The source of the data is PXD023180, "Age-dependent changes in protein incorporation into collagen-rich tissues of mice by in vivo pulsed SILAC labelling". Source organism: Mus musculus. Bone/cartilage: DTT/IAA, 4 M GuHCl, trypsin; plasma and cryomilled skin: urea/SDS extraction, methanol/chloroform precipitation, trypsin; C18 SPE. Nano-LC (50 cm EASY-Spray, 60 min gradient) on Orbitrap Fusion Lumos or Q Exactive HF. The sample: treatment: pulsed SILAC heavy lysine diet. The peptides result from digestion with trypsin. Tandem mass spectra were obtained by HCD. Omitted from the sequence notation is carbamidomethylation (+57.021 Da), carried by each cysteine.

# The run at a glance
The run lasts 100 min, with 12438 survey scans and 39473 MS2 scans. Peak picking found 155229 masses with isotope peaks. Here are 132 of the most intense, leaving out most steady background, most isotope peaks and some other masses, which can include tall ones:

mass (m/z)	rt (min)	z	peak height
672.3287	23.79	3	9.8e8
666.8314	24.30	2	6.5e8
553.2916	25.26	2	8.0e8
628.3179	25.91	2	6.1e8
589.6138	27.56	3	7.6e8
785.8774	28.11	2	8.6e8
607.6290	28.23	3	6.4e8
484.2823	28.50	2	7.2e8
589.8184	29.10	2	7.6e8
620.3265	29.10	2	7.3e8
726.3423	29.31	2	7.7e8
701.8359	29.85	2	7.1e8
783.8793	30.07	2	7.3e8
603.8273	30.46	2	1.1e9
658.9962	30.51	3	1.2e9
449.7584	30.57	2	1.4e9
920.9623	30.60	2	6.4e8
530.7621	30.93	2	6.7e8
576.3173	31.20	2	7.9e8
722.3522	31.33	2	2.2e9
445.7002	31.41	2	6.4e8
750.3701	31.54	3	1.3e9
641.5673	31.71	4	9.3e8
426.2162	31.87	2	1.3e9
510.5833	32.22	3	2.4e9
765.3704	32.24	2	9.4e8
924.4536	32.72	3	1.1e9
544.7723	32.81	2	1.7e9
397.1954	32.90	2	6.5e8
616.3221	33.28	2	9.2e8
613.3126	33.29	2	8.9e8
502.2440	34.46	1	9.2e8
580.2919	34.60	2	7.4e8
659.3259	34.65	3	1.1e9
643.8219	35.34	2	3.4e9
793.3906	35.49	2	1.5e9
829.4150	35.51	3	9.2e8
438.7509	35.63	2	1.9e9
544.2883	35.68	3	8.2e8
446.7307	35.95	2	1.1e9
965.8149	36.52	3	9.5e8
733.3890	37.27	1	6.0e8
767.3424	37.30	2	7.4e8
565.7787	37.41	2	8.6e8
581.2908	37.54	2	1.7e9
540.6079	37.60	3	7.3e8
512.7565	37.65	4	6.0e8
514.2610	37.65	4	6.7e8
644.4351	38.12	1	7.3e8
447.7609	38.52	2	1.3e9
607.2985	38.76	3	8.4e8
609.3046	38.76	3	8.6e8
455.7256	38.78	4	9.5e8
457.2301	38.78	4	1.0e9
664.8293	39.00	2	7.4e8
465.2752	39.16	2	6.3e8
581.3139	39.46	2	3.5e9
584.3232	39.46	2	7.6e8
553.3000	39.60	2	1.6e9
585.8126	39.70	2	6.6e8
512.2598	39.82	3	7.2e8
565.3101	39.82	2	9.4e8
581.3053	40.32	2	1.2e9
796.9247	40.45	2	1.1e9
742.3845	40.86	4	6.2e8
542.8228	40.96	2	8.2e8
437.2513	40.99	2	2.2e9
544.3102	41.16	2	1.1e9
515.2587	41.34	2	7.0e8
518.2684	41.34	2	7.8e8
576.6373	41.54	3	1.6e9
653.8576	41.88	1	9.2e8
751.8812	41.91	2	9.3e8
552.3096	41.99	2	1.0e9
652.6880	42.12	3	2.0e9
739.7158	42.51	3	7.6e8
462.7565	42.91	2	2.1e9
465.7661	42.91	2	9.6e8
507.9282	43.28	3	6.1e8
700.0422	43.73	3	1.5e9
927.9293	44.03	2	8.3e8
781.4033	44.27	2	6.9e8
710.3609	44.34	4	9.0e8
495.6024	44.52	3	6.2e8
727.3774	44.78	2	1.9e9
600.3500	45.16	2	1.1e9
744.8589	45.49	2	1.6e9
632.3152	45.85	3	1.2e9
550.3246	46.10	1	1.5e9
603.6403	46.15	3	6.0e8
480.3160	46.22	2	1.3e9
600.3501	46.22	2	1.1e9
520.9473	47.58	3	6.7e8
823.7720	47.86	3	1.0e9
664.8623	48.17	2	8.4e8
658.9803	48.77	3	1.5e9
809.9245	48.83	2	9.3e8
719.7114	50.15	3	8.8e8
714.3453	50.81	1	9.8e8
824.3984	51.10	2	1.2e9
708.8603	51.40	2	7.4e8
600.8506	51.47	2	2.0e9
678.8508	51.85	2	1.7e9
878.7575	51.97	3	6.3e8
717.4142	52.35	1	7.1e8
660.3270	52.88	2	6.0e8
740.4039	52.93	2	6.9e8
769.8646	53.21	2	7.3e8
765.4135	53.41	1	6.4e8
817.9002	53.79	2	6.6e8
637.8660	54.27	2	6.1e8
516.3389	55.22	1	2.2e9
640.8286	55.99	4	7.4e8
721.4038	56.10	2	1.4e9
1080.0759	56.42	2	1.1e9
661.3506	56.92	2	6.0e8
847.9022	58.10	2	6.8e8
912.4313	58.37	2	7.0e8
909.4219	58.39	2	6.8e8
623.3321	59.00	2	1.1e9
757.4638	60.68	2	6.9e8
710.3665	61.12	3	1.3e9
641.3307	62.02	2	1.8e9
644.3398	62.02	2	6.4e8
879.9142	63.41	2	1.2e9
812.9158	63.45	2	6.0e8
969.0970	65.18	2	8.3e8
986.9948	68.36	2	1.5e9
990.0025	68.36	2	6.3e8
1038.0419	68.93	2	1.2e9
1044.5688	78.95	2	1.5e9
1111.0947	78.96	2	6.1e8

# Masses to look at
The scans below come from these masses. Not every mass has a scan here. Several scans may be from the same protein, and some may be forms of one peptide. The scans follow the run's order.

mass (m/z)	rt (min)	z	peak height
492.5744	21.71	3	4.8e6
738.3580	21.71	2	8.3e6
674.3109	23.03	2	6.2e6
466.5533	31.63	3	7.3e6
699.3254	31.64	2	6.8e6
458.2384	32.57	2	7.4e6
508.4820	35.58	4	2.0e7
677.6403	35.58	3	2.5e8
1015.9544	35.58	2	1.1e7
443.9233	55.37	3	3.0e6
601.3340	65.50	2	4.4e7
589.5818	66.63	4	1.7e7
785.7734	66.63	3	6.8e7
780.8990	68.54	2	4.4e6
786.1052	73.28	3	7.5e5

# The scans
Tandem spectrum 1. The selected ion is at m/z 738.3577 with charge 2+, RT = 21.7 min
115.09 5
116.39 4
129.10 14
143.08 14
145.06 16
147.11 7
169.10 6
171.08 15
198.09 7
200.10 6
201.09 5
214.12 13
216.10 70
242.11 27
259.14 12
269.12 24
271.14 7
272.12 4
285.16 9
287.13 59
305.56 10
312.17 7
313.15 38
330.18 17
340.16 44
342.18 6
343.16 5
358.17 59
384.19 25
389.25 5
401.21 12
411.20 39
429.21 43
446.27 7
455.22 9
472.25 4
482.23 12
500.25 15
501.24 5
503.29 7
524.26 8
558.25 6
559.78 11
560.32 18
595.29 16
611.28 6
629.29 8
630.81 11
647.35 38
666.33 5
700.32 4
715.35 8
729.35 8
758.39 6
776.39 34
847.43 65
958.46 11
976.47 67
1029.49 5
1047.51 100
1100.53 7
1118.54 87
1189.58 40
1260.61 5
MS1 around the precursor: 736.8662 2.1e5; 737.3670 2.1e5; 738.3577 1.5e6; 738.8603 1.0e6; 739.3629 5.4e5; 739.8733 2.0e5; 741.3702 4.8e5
Matches:
* SGAAAAAEAESGGGGGKK	99%
From: Myosin-1 (Myh1, Q5SX40)
What each peak is: 147.11: y(1) | 389.25: y(4) | 446.27: y(5) | 503.29: y(6) | 560.32: y(7) | 647.35: y(8) | 776.39: y(9) | 847.43: y(10) | 976.47: y(11) | 1047.51: y(12) | 524.26: y(12)^2 | 1118.54: y(13) | 559.78: y(13)^2 | 1189.58: y(14) | 595.29: y(14)^2 | 1260.61: y(15) | 630.81: y(15)^2 | 666.33: y(16)^2 | 145.06: b(2) | 216.10: b(3) | 287.13: b(4) | 358.17: b(5) | 429.21: b(6) | 500.25: b(7) | 629.29: b(8) | 700.32: b(9) | 129.10: y(1)-H2O | 758.39: y(9)-H2O | 958.46: y(11)-H2O | 1029.49: y(12)-H2O | 1100.53: y(13)-H2O | 198.09: b(3)-H2O | 269.12: b(4)-H2O | 340.16: b(5)-H2O | 411.20: b(6)-H2O | 482.23: b(7)-H2O | 611.28: b(8)-H2O | 259.14: a(4) | 330.18: a(5) | 401.21: a(6) | 472.25: a(7) | 729.35: precursor-H2O^2 | 115.09: internal-AA-CO | 143.08: internal-AA | 200.10: internal-GAA | 201.09: internal-AE | 214.12: internal-AAA | 271.14: internal-GAAA | 272.12: internal-AAE | 285.16: internal-AAAA | 343.16: internal-AAAE

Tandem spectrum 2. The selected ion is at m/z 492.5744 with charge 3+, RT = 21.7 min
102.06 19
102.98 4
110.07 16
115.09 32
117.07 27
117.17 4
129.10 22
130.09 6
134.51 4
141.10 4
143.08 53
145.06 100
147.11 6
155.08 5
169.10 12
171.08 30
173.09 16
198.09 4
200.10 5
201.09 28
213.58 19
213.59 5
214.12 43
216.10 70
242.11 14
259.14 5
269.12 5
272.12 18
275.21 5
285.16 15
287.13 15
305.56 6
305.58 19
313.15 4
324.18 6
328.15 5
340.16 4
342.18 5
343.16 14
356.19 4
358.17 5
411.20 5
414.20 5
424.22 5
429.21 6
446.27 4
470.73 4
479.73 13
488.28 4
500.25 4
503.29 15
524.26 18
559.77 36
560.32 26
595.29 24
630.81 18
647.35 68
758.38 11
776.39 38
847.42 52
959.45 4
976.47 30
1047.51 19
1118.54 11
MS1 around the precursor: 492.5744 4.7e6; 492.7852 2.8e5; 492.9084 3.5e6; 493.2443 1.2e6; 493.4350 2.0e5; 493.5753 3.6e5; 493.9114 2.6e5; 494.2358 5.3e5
Same neutral mass as scan 1, at another charge and at about the same time. The peaks in common include that scan's y(10), y(11), y(12), y(12)^2, y(13), y(13)^2, y(14)^2 and y(15)^2.
Matches:
* SGAAAAAEAESGGGGGKK	99%
From: Myosin-1 (Myh1, Q5SX40)
What each peak is: 147.11: y(1) | 275.21: y(2) | 446.27: y(5) | 503.29: y(6) | 560.32: y(7) | 647.35: y(8) | 324.18: y(8)^2 | 776.39: y(9) | 847.42: y(10) | 424.22: y(10)^2 | 976.47: y(11) | 1047.51: y(12) | 524.26: y(12)^2 | 1118.54: y(13) | 559.77: y(13)^2 | 595.29: y(14)^2 | 630.81: y(15)^2 | 145.06: b(2) | 216.10: b(3) | 287.13: b(4) | 358.17: b(5) | 429.21: b(6) | 500.25: b(7) | 129.10: y(1)-H2O | 130.09: y(1)-NH3 | 758.38: y(9)-H2O | 479.73: y(11)-H2O^2 | 198.09: b(3)-H2O | 269.12: b(4)-H2O | 340.16: b(5)-H2O | 411.20: b(6)-H2O | 117.07: a(2) | 259.14: a(4) | 115.09: internal-AA-CO | 143.08: internal-AA | 173.09: internal-AE-CO | 200.10: internal-GAA | 201.09: internal-AE | 214.12: internal-AAA | 272.12: internal-AAE | 285.16: internal-AAAA | 343.16: internal-AAAE | 102.06: Imm-E

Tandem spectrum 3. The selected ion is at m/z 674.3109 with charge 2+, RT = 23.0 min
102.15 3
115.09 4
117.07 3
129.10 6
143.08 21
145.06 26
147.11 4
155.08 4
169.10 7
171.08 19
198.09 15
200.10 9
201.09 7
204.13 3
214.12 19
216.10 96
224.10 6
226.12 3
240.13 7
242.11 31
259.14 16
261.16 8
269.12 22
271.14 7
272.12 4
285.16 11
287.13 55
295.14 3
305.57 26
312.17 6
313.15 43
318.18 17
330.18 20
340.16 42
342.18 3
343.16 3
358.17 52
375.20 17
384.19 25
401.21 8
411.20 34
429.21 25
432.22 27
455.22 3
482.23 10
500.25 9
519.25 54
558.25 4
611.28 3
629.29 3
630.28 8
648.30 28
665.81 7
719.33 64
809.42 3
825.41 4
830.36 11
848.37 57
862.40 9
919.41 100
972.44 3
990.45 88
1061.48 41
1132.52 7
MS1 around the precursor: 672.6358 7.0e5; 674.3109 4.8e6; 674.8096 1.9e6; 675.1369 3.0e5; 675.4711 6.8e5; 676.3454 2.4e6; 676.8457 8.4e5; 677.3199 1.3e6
Compared with scan 1, this peptide measures about 128.09 Da lighter. The peaks in common include scan 1's b(2), b(3), b(4), b(5), b(6), b(7), b(8) and y(1). Moved by the same mass: that scan's y(4) to 261.16 (y(3) here), y(5) to 318.18 (y(4) here), y(6) to 375.20 (y(5) here), y(7) to 432.22 (y(6) here), y(8) to 519.25 (y(7) here).
Matches:
* SGAAAAAEAESGGGGGK	99%
From: Myosin-1 (Myh1, Q5SX40)
What each peak is: 147.11: y(1) | 204.13: y(2) | 261.16: y(3) | 318.18: y(4) | 375.20: y(5) | 432.22: y(6) | 519.25: y(7) | 648.30: y(8) | 719.33: y(9) | 848.37: y(10) | 919.41: y(11) | 990.45: y(12) | 1061.48: y(13) | 1132.52: y(14) | 145.06: b(2) | 216.10: b(3) | 287.13: b(4) | 358.17: b(5) | 429.21: b(6) | 500.25: b(7) | 629.29: b(8) | 129.10: y(1)-H2O | 630.28: y(8)-H2O | 830.36: y(10)-H2O | 972.44: y(12)-H2O | 558.25: y(14)-NH3^2 | 198.09: b(3)-H2O | 269.12: b(4)-H2O | 340.16: b(5)-H2O | 411.20: b(6)-H2O | 482.23: b(7)-H2O | 611.28: b(8)-H2O | 117.07: a(2) | 259.14: a(4) | 330.18: a(5) | 401.21: a(6) | 115.09: internal-AA-CO | 143.08: internal-AA | 200.10: internal-GAA | 201.09: internal-AE | 214.12: internal-AAA | 271.14: internal-GAAA | 272.12: internal-AAE | 285.16: internal-AAAA | 343.16: internal-AAAE

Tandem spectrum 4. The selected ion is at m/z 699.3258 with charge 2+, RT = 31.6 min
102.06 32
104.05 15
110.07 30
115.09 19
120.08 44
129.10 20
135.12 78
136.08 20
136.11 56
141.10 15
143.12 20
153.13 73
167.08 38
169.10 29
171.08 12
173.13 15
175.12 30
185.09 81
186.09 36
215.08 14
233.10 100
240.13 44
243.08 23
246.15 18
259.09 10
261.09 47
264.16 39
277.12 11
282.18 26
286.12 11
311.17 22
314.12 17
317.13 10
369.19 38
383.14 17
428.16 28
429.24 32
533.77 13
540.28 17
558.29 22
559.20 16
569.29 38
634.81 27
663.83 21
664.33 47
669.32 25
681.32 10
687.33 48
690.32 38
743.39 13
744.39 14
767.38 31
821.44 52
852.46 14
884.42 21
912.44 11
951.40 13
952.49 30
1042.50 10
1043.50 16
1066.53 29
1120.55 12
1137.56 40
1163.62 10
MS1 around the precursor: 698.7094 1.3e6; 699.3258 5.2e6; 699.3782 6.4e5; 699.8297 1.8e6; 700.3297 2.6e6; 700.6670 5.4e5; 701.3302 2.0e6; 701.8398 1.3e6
Matches:
* EMANMK(+6.02)EEFEK(+6.02)	99%
From: Myosin-1 (Myh1, Q5SX40)
What each peak is: 153.13: y(1) | 282.18: y(2) | 429.24: y(3) | 558.29: y(4) | 687.33: y(5) | 821.44: y(6) | 952.49: y(7) | 1066.53: y(8) | 533.77: y(8)^2 | 1137.56: y(9) | 569.29: y(9)^2 | 634.81: y(10)^2 | 261.09: b(2) | 135.12: y(1)-H2O | 136.11: y(1)-NH3 | 264.16: y(2)-H2O | 540.28: y(4)-H2O | 669.32: y(5)-H2O | 1120.55: y(9)-NH3 | 243.08: b(2)-H2O | 314.12: b(3)-H2O | 428.16: b(4)-H2O | 559.20: b(5)-H2O | 951.40: b(8)-H2O | 102.06: a(1) | 233.10: a(2) | 690.32: precursor-H2O^2 | 186.09: internal-AN | 259.09: internal-EE | 277.12: internal-EF | 317.13: internal-MAN | 104.05: Imm-M | 120.08: Imm-F

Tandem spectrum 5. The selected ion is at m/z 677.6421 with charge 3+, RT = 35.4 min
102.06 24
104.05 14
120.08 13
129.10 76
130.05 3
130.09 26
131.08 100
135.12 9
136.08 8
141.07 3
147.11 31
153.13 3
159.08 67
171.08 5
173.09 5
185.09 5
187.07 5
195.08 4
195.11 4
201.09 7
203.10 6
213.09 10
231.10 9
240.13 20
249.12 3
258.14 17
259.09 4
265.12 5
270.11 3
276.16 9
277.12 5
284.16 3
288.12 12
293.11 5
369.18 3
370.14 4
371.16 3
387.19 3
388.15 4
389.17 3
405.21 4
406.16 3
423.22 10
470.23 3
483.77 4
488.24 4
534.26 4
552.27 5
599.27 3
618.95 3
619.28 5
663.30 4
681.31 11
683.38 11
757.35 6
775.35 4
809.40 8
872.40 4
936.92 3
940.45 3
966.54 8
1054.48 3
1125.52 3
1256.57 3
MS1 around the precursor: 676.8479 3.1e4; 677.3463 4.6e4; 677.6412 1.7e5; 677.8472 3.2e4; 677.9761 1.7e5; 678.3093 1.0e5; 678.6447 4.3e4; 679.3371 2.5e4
Matches:
* SAETEKEMANMKEEFEK	99%
From: Myosin-1 (Myh1, Q5SX40)
What each peak is: 147.11: y(1) | 276.16: y(2) | 423.22: y(3) | 552.27: y(4) | 681.31: y(5) | 809.40: y(6) | 405.21: y(6)^2 | 940.45: y(7) | 1054.48: y(8) | 1125.52: y(9) | 1256.57: y(10) | 757.35: y(12)^2 | 872.40: y(14)^2 | 936.92: y(15)^2 | 159.08: b(2) | 288.12: b(3) | 389.17: b(4) | 775.35: b(7) | 129.10: y(1)-H2O | 130.09: y(1)-NH3 | 258.14: y(2)-H2O | 534.26: y(4)-H2O | 663.30: y(5)-H2O | 141.07: b(2)-H2O | 270.11: b(3)-H2O | 371.16: b(4)-H2O | 131.08: a(2) | 173.09: internal-AE-CO | 201.09: internal-AE | 203.10: internal-ET-CO | 213.09: internal-ET-H2O | 231.10: internal-ET | 249.12: internal-EF-CO | 259.09: internal-EE | 277.12: internal-EF | 369.18: internal-EKE-H2O | 387.19: internal-EKE | 388.15: internal-EEF-H2O | 406.16: internal-EEF | 488.24: internal-ETEK | 102.06: Imm-E | 104.05: Imm-M | 120.08: Imm-F

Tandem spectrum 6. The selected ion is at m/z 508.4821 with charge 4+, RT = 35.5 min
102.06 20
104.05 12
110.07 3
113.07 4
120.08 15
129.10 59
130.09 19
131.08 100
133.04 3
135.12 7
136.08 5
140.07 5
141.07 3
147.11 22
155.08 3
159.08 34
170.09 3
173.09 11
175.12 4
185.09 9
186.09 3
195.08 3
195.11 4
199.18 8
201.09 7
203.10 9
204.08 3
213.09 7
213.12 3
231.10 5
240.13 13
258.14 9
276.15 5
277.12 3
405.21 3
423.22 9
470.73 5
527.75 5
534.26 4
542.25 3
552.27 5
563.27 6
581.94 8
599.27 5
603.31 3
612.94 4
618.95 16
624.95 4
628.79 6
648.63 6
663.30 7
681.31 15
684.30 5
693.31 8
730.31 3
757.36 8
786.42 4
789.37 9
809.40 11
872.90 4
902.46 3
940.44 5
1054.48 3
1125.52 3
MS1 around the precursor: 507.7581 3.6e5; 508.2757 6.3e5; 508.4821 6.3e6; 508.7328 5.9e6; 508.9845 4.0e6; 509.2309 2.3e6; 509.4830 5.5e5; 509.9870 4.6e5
The same neutral mass as scan 5, in a different charge state and at about the same time. Recurring here: scan 5's y(4), y(5), y(6), y(6)^2, y(7), y(8), y(9) and y(12)^2.
Matches:
* SAETEKEMANMKEEFEK	99%
From: Myosin-1 (Myh1, Q5SX40)
What each peak is: 147.11: y(1) | 276.15: y(2) | 423.22: y(3) | 552.27: y(4) | 681.31: y(5) | 809.40: y(6) | 405.21: y(6)^2 | 940.44: y(7) | 470.73: y(7)^2 | 1054.48: y(8) | 527.75: y(8)^2 | 1125.52: y(9) | 563.27: y(9)^2 | 628.79: y(10)^2 | 693.31: y(11)^2 | 757.36: y(12)^2 | 581.94: y(14)^3 | 624.95: y(15)^3 | 648.63: y(16)^3 | 159.08: b(2) | 129.10: y(1)-H2O | 130.09: y(1)-NH3 | 258.14: y(2)-H2O | 534.26: y(4)-H2O | 663.30: y(5)-H2O | 684.30: y(11)-H2O^2 | 141.07: b(2)-H2O | 131.08: a(2) | 173.09: internal-AE-CO | 186.09: internal-AN | 201.09: internal-AE | 203.10: internal-ET-CO | 213.09: internal-ET-H2O | 231.10: internal-ET | 277.12: internal-EF | 102.06: Imm-E | 104.05: Imm-M | 120.08: Imm-F

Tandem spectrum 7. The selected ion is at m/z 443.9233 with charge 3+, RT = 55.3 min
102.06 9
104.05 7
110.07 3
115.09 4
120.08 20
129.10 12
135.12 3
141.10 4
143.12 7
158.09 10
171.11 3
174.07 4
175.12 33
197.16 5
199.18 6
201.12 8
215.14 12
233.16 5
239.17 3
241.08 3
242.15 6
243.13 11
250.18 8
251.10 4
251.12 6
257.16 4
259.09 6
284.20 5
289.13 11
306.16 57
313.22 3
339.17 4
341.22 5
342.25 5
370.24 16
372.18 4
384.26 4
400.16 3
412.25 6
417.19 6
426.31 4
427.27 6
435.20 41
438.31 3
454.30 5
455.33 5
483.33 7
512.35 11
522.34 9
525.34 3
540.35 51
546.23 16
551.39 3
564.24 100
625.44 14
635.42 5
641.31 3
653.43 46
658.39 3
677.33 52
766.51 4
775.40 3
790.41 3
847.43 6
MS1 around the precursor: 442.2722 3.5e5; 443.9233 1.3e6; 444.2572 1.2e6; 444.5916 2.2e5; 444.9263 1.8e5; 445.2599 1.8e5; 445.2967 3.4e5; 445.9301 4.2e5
Matches:
* KAGLLGLLEEMR	99%
From: Myosin-1 (Myh1, Q5SX40) (or a close relative)
What each peak is: 175.12: y(1) | 306.16: y(2) | 435.20: y(3) | 564.24: y(4) | 677.33: y(5) | 339.17: y(5)^2 | 790.41: y(6) | 847.43: y(7) | 257.16: b(3) | 370.24: b(4) | 483.33: b(5) | 540.35: b(6) | 653.43: b(7) | 766.51: b(8) | 158.09: y(1)-NH3 | 289.13: y(2)-NH3 | 417.19: y(3)-H2O | 546.23: y(4)-H2O | 120.08: b(3)-H2O^2 | 233.16: b(5)-H2O^2 | 522.34: b(6)-H2O | 635.42: b(7)-H2O | 342.25: a(4) | 455.33: a(5) | 512.35: a(6) | 625.44: a(7) | 143.12: internal-GL-CO | 171.11: internal-GL | 215.14: internal-LE-CO | 241.08: internal-EE-H2O | 242.15: internal-AGL | 243.13: internal-LE | 259.09: internal-EE | 284.20: internal-GLL | 341.22: internal-GLLG | 372.18: internal-LEE | 102.06: Imm-E | 104.05: Imm-M

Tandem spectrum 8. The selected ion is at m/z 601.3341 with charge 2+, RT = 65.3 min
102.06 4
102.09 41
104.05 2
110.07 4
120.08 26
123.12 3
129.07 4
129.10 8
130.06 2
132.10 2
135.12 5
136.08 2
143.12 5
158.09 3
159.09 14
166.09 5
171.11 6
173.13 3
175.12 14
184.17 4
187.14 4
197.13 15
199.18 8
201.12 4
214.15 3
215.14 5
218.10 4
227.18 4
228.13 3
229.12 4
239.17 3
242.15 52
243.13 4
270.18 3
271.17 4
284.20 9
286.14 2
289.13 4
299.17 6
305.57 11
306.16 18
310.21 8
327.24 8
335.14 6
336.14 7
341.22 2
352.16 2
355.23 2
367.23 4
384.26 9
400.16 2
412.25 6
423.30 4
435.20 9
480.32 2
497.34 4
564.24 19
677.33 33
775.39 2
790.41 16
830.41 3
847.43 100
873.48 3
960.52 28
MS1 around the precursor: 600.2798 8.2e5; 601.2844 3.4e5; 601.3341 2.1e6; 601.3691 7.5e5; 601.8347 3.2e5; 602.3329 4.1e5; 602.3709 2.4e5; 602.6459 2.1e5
Relative to scan 7, this peptide measures about 128.09 Da lighter. The peaks in common include scan 7's y(1), y(2), y(3), y(4), y(5), y(6) and y(7). Shifted by that mass: scan 7's b(3) to 129.07 (b(2) here), b(4) to 242.15 (b(3) here), b(5) to 355.23 (b(4) here), b(6) to 412.25 (b(5) here).
Matches:
* AGLLGLLEEMR	99%
From: Myosin-1 (Myh1, Q5SX40) (or a close relative)
What each peak is: 175.12: y(1) | 306.16: y(2) | 435.20: y(3) | 564.24: y(4) | 677.33: y(5) | 790.41: y(6) | 847.43: y(7) | 960.52: y(8) | 129.07: b(2) | 242.15: b(3) | 355.23: b(4) | 412.25: b(5) | 158.09: y(1)-NH3 | 289.13: y(2)-NH3 | 830.41: y(7)-NH3 | 214.15: a(3) | 327.24: a(4) | 384.26: a(5) | 143.12: internal-GL-CO | 171.11: internal-GL | 199.18: internal-LL-CO | 215.14: internal-LE-CO | 227.18: internal-LL | 243.13: internal-LE | 284.20: internal-GLL | 341.22: internal-GLLG | 102.06: Imm-E | 104.05: Imm-M

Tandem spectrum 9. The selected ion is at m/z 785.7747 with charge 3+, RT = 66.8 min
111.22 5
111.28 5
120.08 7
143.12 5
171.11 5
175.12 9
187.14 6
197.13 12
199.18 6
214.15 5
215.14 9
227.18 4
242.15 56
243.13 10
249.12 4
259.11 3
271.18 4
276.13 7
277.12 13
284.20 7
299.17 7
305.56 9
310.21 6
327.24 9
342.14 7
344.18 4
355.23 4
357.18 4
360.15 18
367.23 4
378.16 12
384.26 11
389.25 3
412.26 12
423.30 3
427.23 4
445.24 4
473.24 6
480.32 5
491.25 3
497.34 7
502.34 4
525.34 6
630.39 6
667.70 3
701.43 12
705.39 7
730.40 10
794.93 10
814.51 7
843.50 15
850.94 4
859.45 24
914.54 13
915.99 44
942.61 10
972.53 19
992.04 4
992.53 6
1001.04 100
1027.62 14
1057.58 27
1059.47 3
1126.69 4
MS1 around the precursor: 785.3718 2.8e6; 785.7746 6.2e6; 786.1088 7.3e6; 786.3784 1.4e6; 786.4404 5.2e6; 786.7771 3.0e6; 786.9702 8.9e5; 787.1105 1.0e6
Relative to scan 8, this peptide measures about 1153.65 Da heavier. Recurring here: that scan's b(3), b(4), b(5) and y(1).
Matches:
* AGLLGLLEEMRDDKLAQLITR	99%
From: Myosin-1 (Myh1, Q5SX40) (or a close relative)
What each peak is: 175.12: y(1) | 389.25: y(3) | 502.34: y(4) | 630.39: y(5) | 701.43: y(6) | 814.51: y(7) | 942.61: y(8) | 730.40: y(12)^2 | 794.93: y(13)^2 | 859.45: y(14)^2 | 915.99: y(15)^2 | 972.53: y(16)^2 | 1001.04: y(17)^2 | 1057.58: y(18)^2 | 705.39: y(18)^3 | 242.15: b(3) | 355.23: b(4) | 412.26: b(5) | 525.34: b(6) | 850.94: y(14)-NH3^2 | 992.04: y(17)-H2O^2 | 992.53: y(17)-NH3^2 | 214.15: a(3) | 327.24: a(4) | 384.26: a(5) | 497.34: a(6) | 143.12: internal-GL-CO | 171.11: internal-GL | 187.14: internal-IT-CO | 197.13: internal-IT-H2O | 199.18: internal-LL-CO | 215.14: internal-IT | 227.18: internal-LL | 243.13: internal-LE | 284.20: internal-GLL

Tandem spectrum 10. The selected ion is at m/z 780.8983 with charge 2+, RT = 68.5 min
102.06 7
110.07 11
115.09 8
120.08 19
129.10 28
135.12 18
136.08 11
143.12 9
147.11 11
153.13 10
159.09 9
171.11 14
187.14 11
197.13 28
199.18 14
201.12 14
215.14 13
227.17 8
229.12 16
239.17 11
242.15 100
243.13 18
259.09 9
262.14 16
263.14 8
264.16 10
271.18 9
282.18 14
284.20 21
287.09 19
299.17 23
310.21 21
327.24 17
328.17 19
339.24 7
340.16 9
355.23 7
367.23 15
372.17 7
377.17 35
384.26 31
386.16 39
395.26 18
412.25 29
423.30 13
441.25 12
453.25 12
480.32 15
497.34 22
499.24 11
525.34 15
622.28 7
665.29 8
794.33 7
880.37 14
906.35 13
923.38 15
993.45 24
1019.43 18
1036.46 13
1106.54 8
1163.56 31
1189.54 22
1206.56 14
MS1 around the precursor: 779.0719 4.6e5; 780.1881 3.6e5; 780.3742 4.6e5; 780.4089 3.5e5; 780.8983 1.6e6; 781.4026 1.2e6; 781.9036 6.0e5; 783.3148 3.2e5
Relative to scan 8, this peptide measures about 359.13 Da heavier. Shared peaks include that scan's b(3), b(4) and b(5). Shifted by that mass: scan 8's y(2) to 665.29 (y(5) here), y(3) to 794.33 (y(6) here), y(4) to 923.38 (y(7) here), y(5) to 1036.46 (y(8) here), y(7) to 1206.56 (y(10) here).
Matches:
* AGLLGLLEEMR(+0.98)DDK	90%
From: Myosin-1 (Myh1, Q5SX40) (or a close relative)
What each peak is: 147.11: y(1) | 262.14: y(2) | 377.17: y(3) | 665.29: y(5) | 794.33: y(6) | 923.38: y(7) | 1036.46: y(8) | 1206.56: y(10) | 242.15: b(3) | 355.23: b(4) | 412.25: b(5) | 525.34: b(6) | 129.10: y(1)-H2O | 906.35: y(7)-NH3 | 1019.43: y(8)-NH3 | 1189.54: y(10)-NH3 | 327.24: a(4) | 384.26: a(5) | 497.34: a(6) | 284.20: internal-GLL | 372.17: internal-LEE | 102.06: Imm-E

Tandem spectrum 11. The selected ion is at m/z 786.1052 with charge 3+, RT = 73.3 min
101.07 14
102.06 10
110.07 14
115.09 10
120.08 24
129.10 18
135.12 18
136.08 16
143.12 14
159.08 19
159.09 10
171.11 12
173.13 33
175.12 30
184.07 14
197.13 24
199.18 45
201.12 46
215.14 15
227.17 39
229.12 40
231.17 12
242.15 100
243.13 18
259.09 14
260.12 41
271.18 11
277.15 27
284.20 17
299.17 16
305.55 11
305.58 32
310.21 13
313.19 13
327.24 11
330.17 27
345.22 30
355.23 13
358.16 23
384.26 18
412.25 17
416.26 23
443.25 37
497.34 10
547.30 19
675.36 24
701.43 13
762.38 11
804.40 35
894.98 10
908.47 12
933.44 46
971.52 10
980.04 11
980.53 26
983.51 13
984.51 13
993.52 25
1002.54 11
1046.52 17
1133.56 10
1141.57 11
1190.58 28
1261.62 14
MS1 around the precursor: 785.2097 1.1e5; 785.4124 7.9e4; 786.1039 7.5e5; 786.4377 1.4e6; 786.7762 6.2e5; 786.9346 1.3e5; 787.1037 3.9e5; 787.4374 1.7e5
Matches:
* AGLLGLLEEMRDDKLAQLITR at M+1	25%
* AGLLGLLEEMRDDKLAQLITR(+0.98)	10%
* anything else	65%
From: Myosin-1 (Myh1, Q5SX40) (or a close relative), if the peptide is right
What each peak is (best match): 175.12: y(1) | 701.43: y(6) | 242.15: b(3) | 355.23: b(4) | 412.25: b(5) | 101.07: a(2) | 327.24: a(4) | 384.26: a(5) | 102.06: Imm-E

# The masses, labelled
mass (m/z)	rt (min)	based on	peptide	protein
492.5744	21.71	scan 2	SGAAAAAEAESGGGGGKK	Myh1
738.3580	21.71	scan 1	SGAAAAAEAESGGGGGKK	Myh1
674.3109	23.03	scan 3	SGAAAAAEAESGGGGGK	Myh1
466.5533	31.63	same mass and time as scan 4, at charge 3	EMANMK(+6.02)EEFEK(+6.02)	Myh1
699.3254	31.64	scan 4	EMANMK(+6.02)EEFEK(+6.02)	Myh1
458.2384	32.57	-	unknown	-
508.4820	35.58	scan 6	SAETEKEMANMKEEFEK	Myh1
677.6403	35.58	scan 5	SAETEKEMANMKEEFEK	Myh1
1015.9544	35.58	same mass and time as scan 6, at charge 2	SAETEKEMANMKEEFEK	Myh1
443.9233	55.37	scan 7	KAGLLGLLEEMR	Myh1 (or a close relative)
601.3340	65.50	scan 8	AGLLGLLEEMR	Myh1 (or a close relative)
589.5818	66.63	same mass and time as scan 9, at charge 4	AGLLGLLEEMRDDKLAQLITR	Myh1 (or a close relative)
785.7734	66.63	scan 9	AGLLGLLEEMRDDKLAQLITR	Myh1 (or a close relative)
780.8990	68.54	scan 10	AGLLGLLEEMR(+0.98)DDK	Myh1 (or a close relative)
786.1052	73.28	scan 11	AGLLGLLEEMRDDKLAQLITR at M+1 (only a guess)	Myh1 (or a close relative), if the peptide is right

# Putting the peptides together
- Scans 1, 2, 3, 4, 5, 6, 7, 8, 9 and 10: 8 peptides of Myosin-1 (Myh1, Q5SX40). These scans cover residues 625-642, 773-794 and 849-865 of its 1942 residues. 4 of the peptides could also come from a close relative. Scan 11 may belong here too.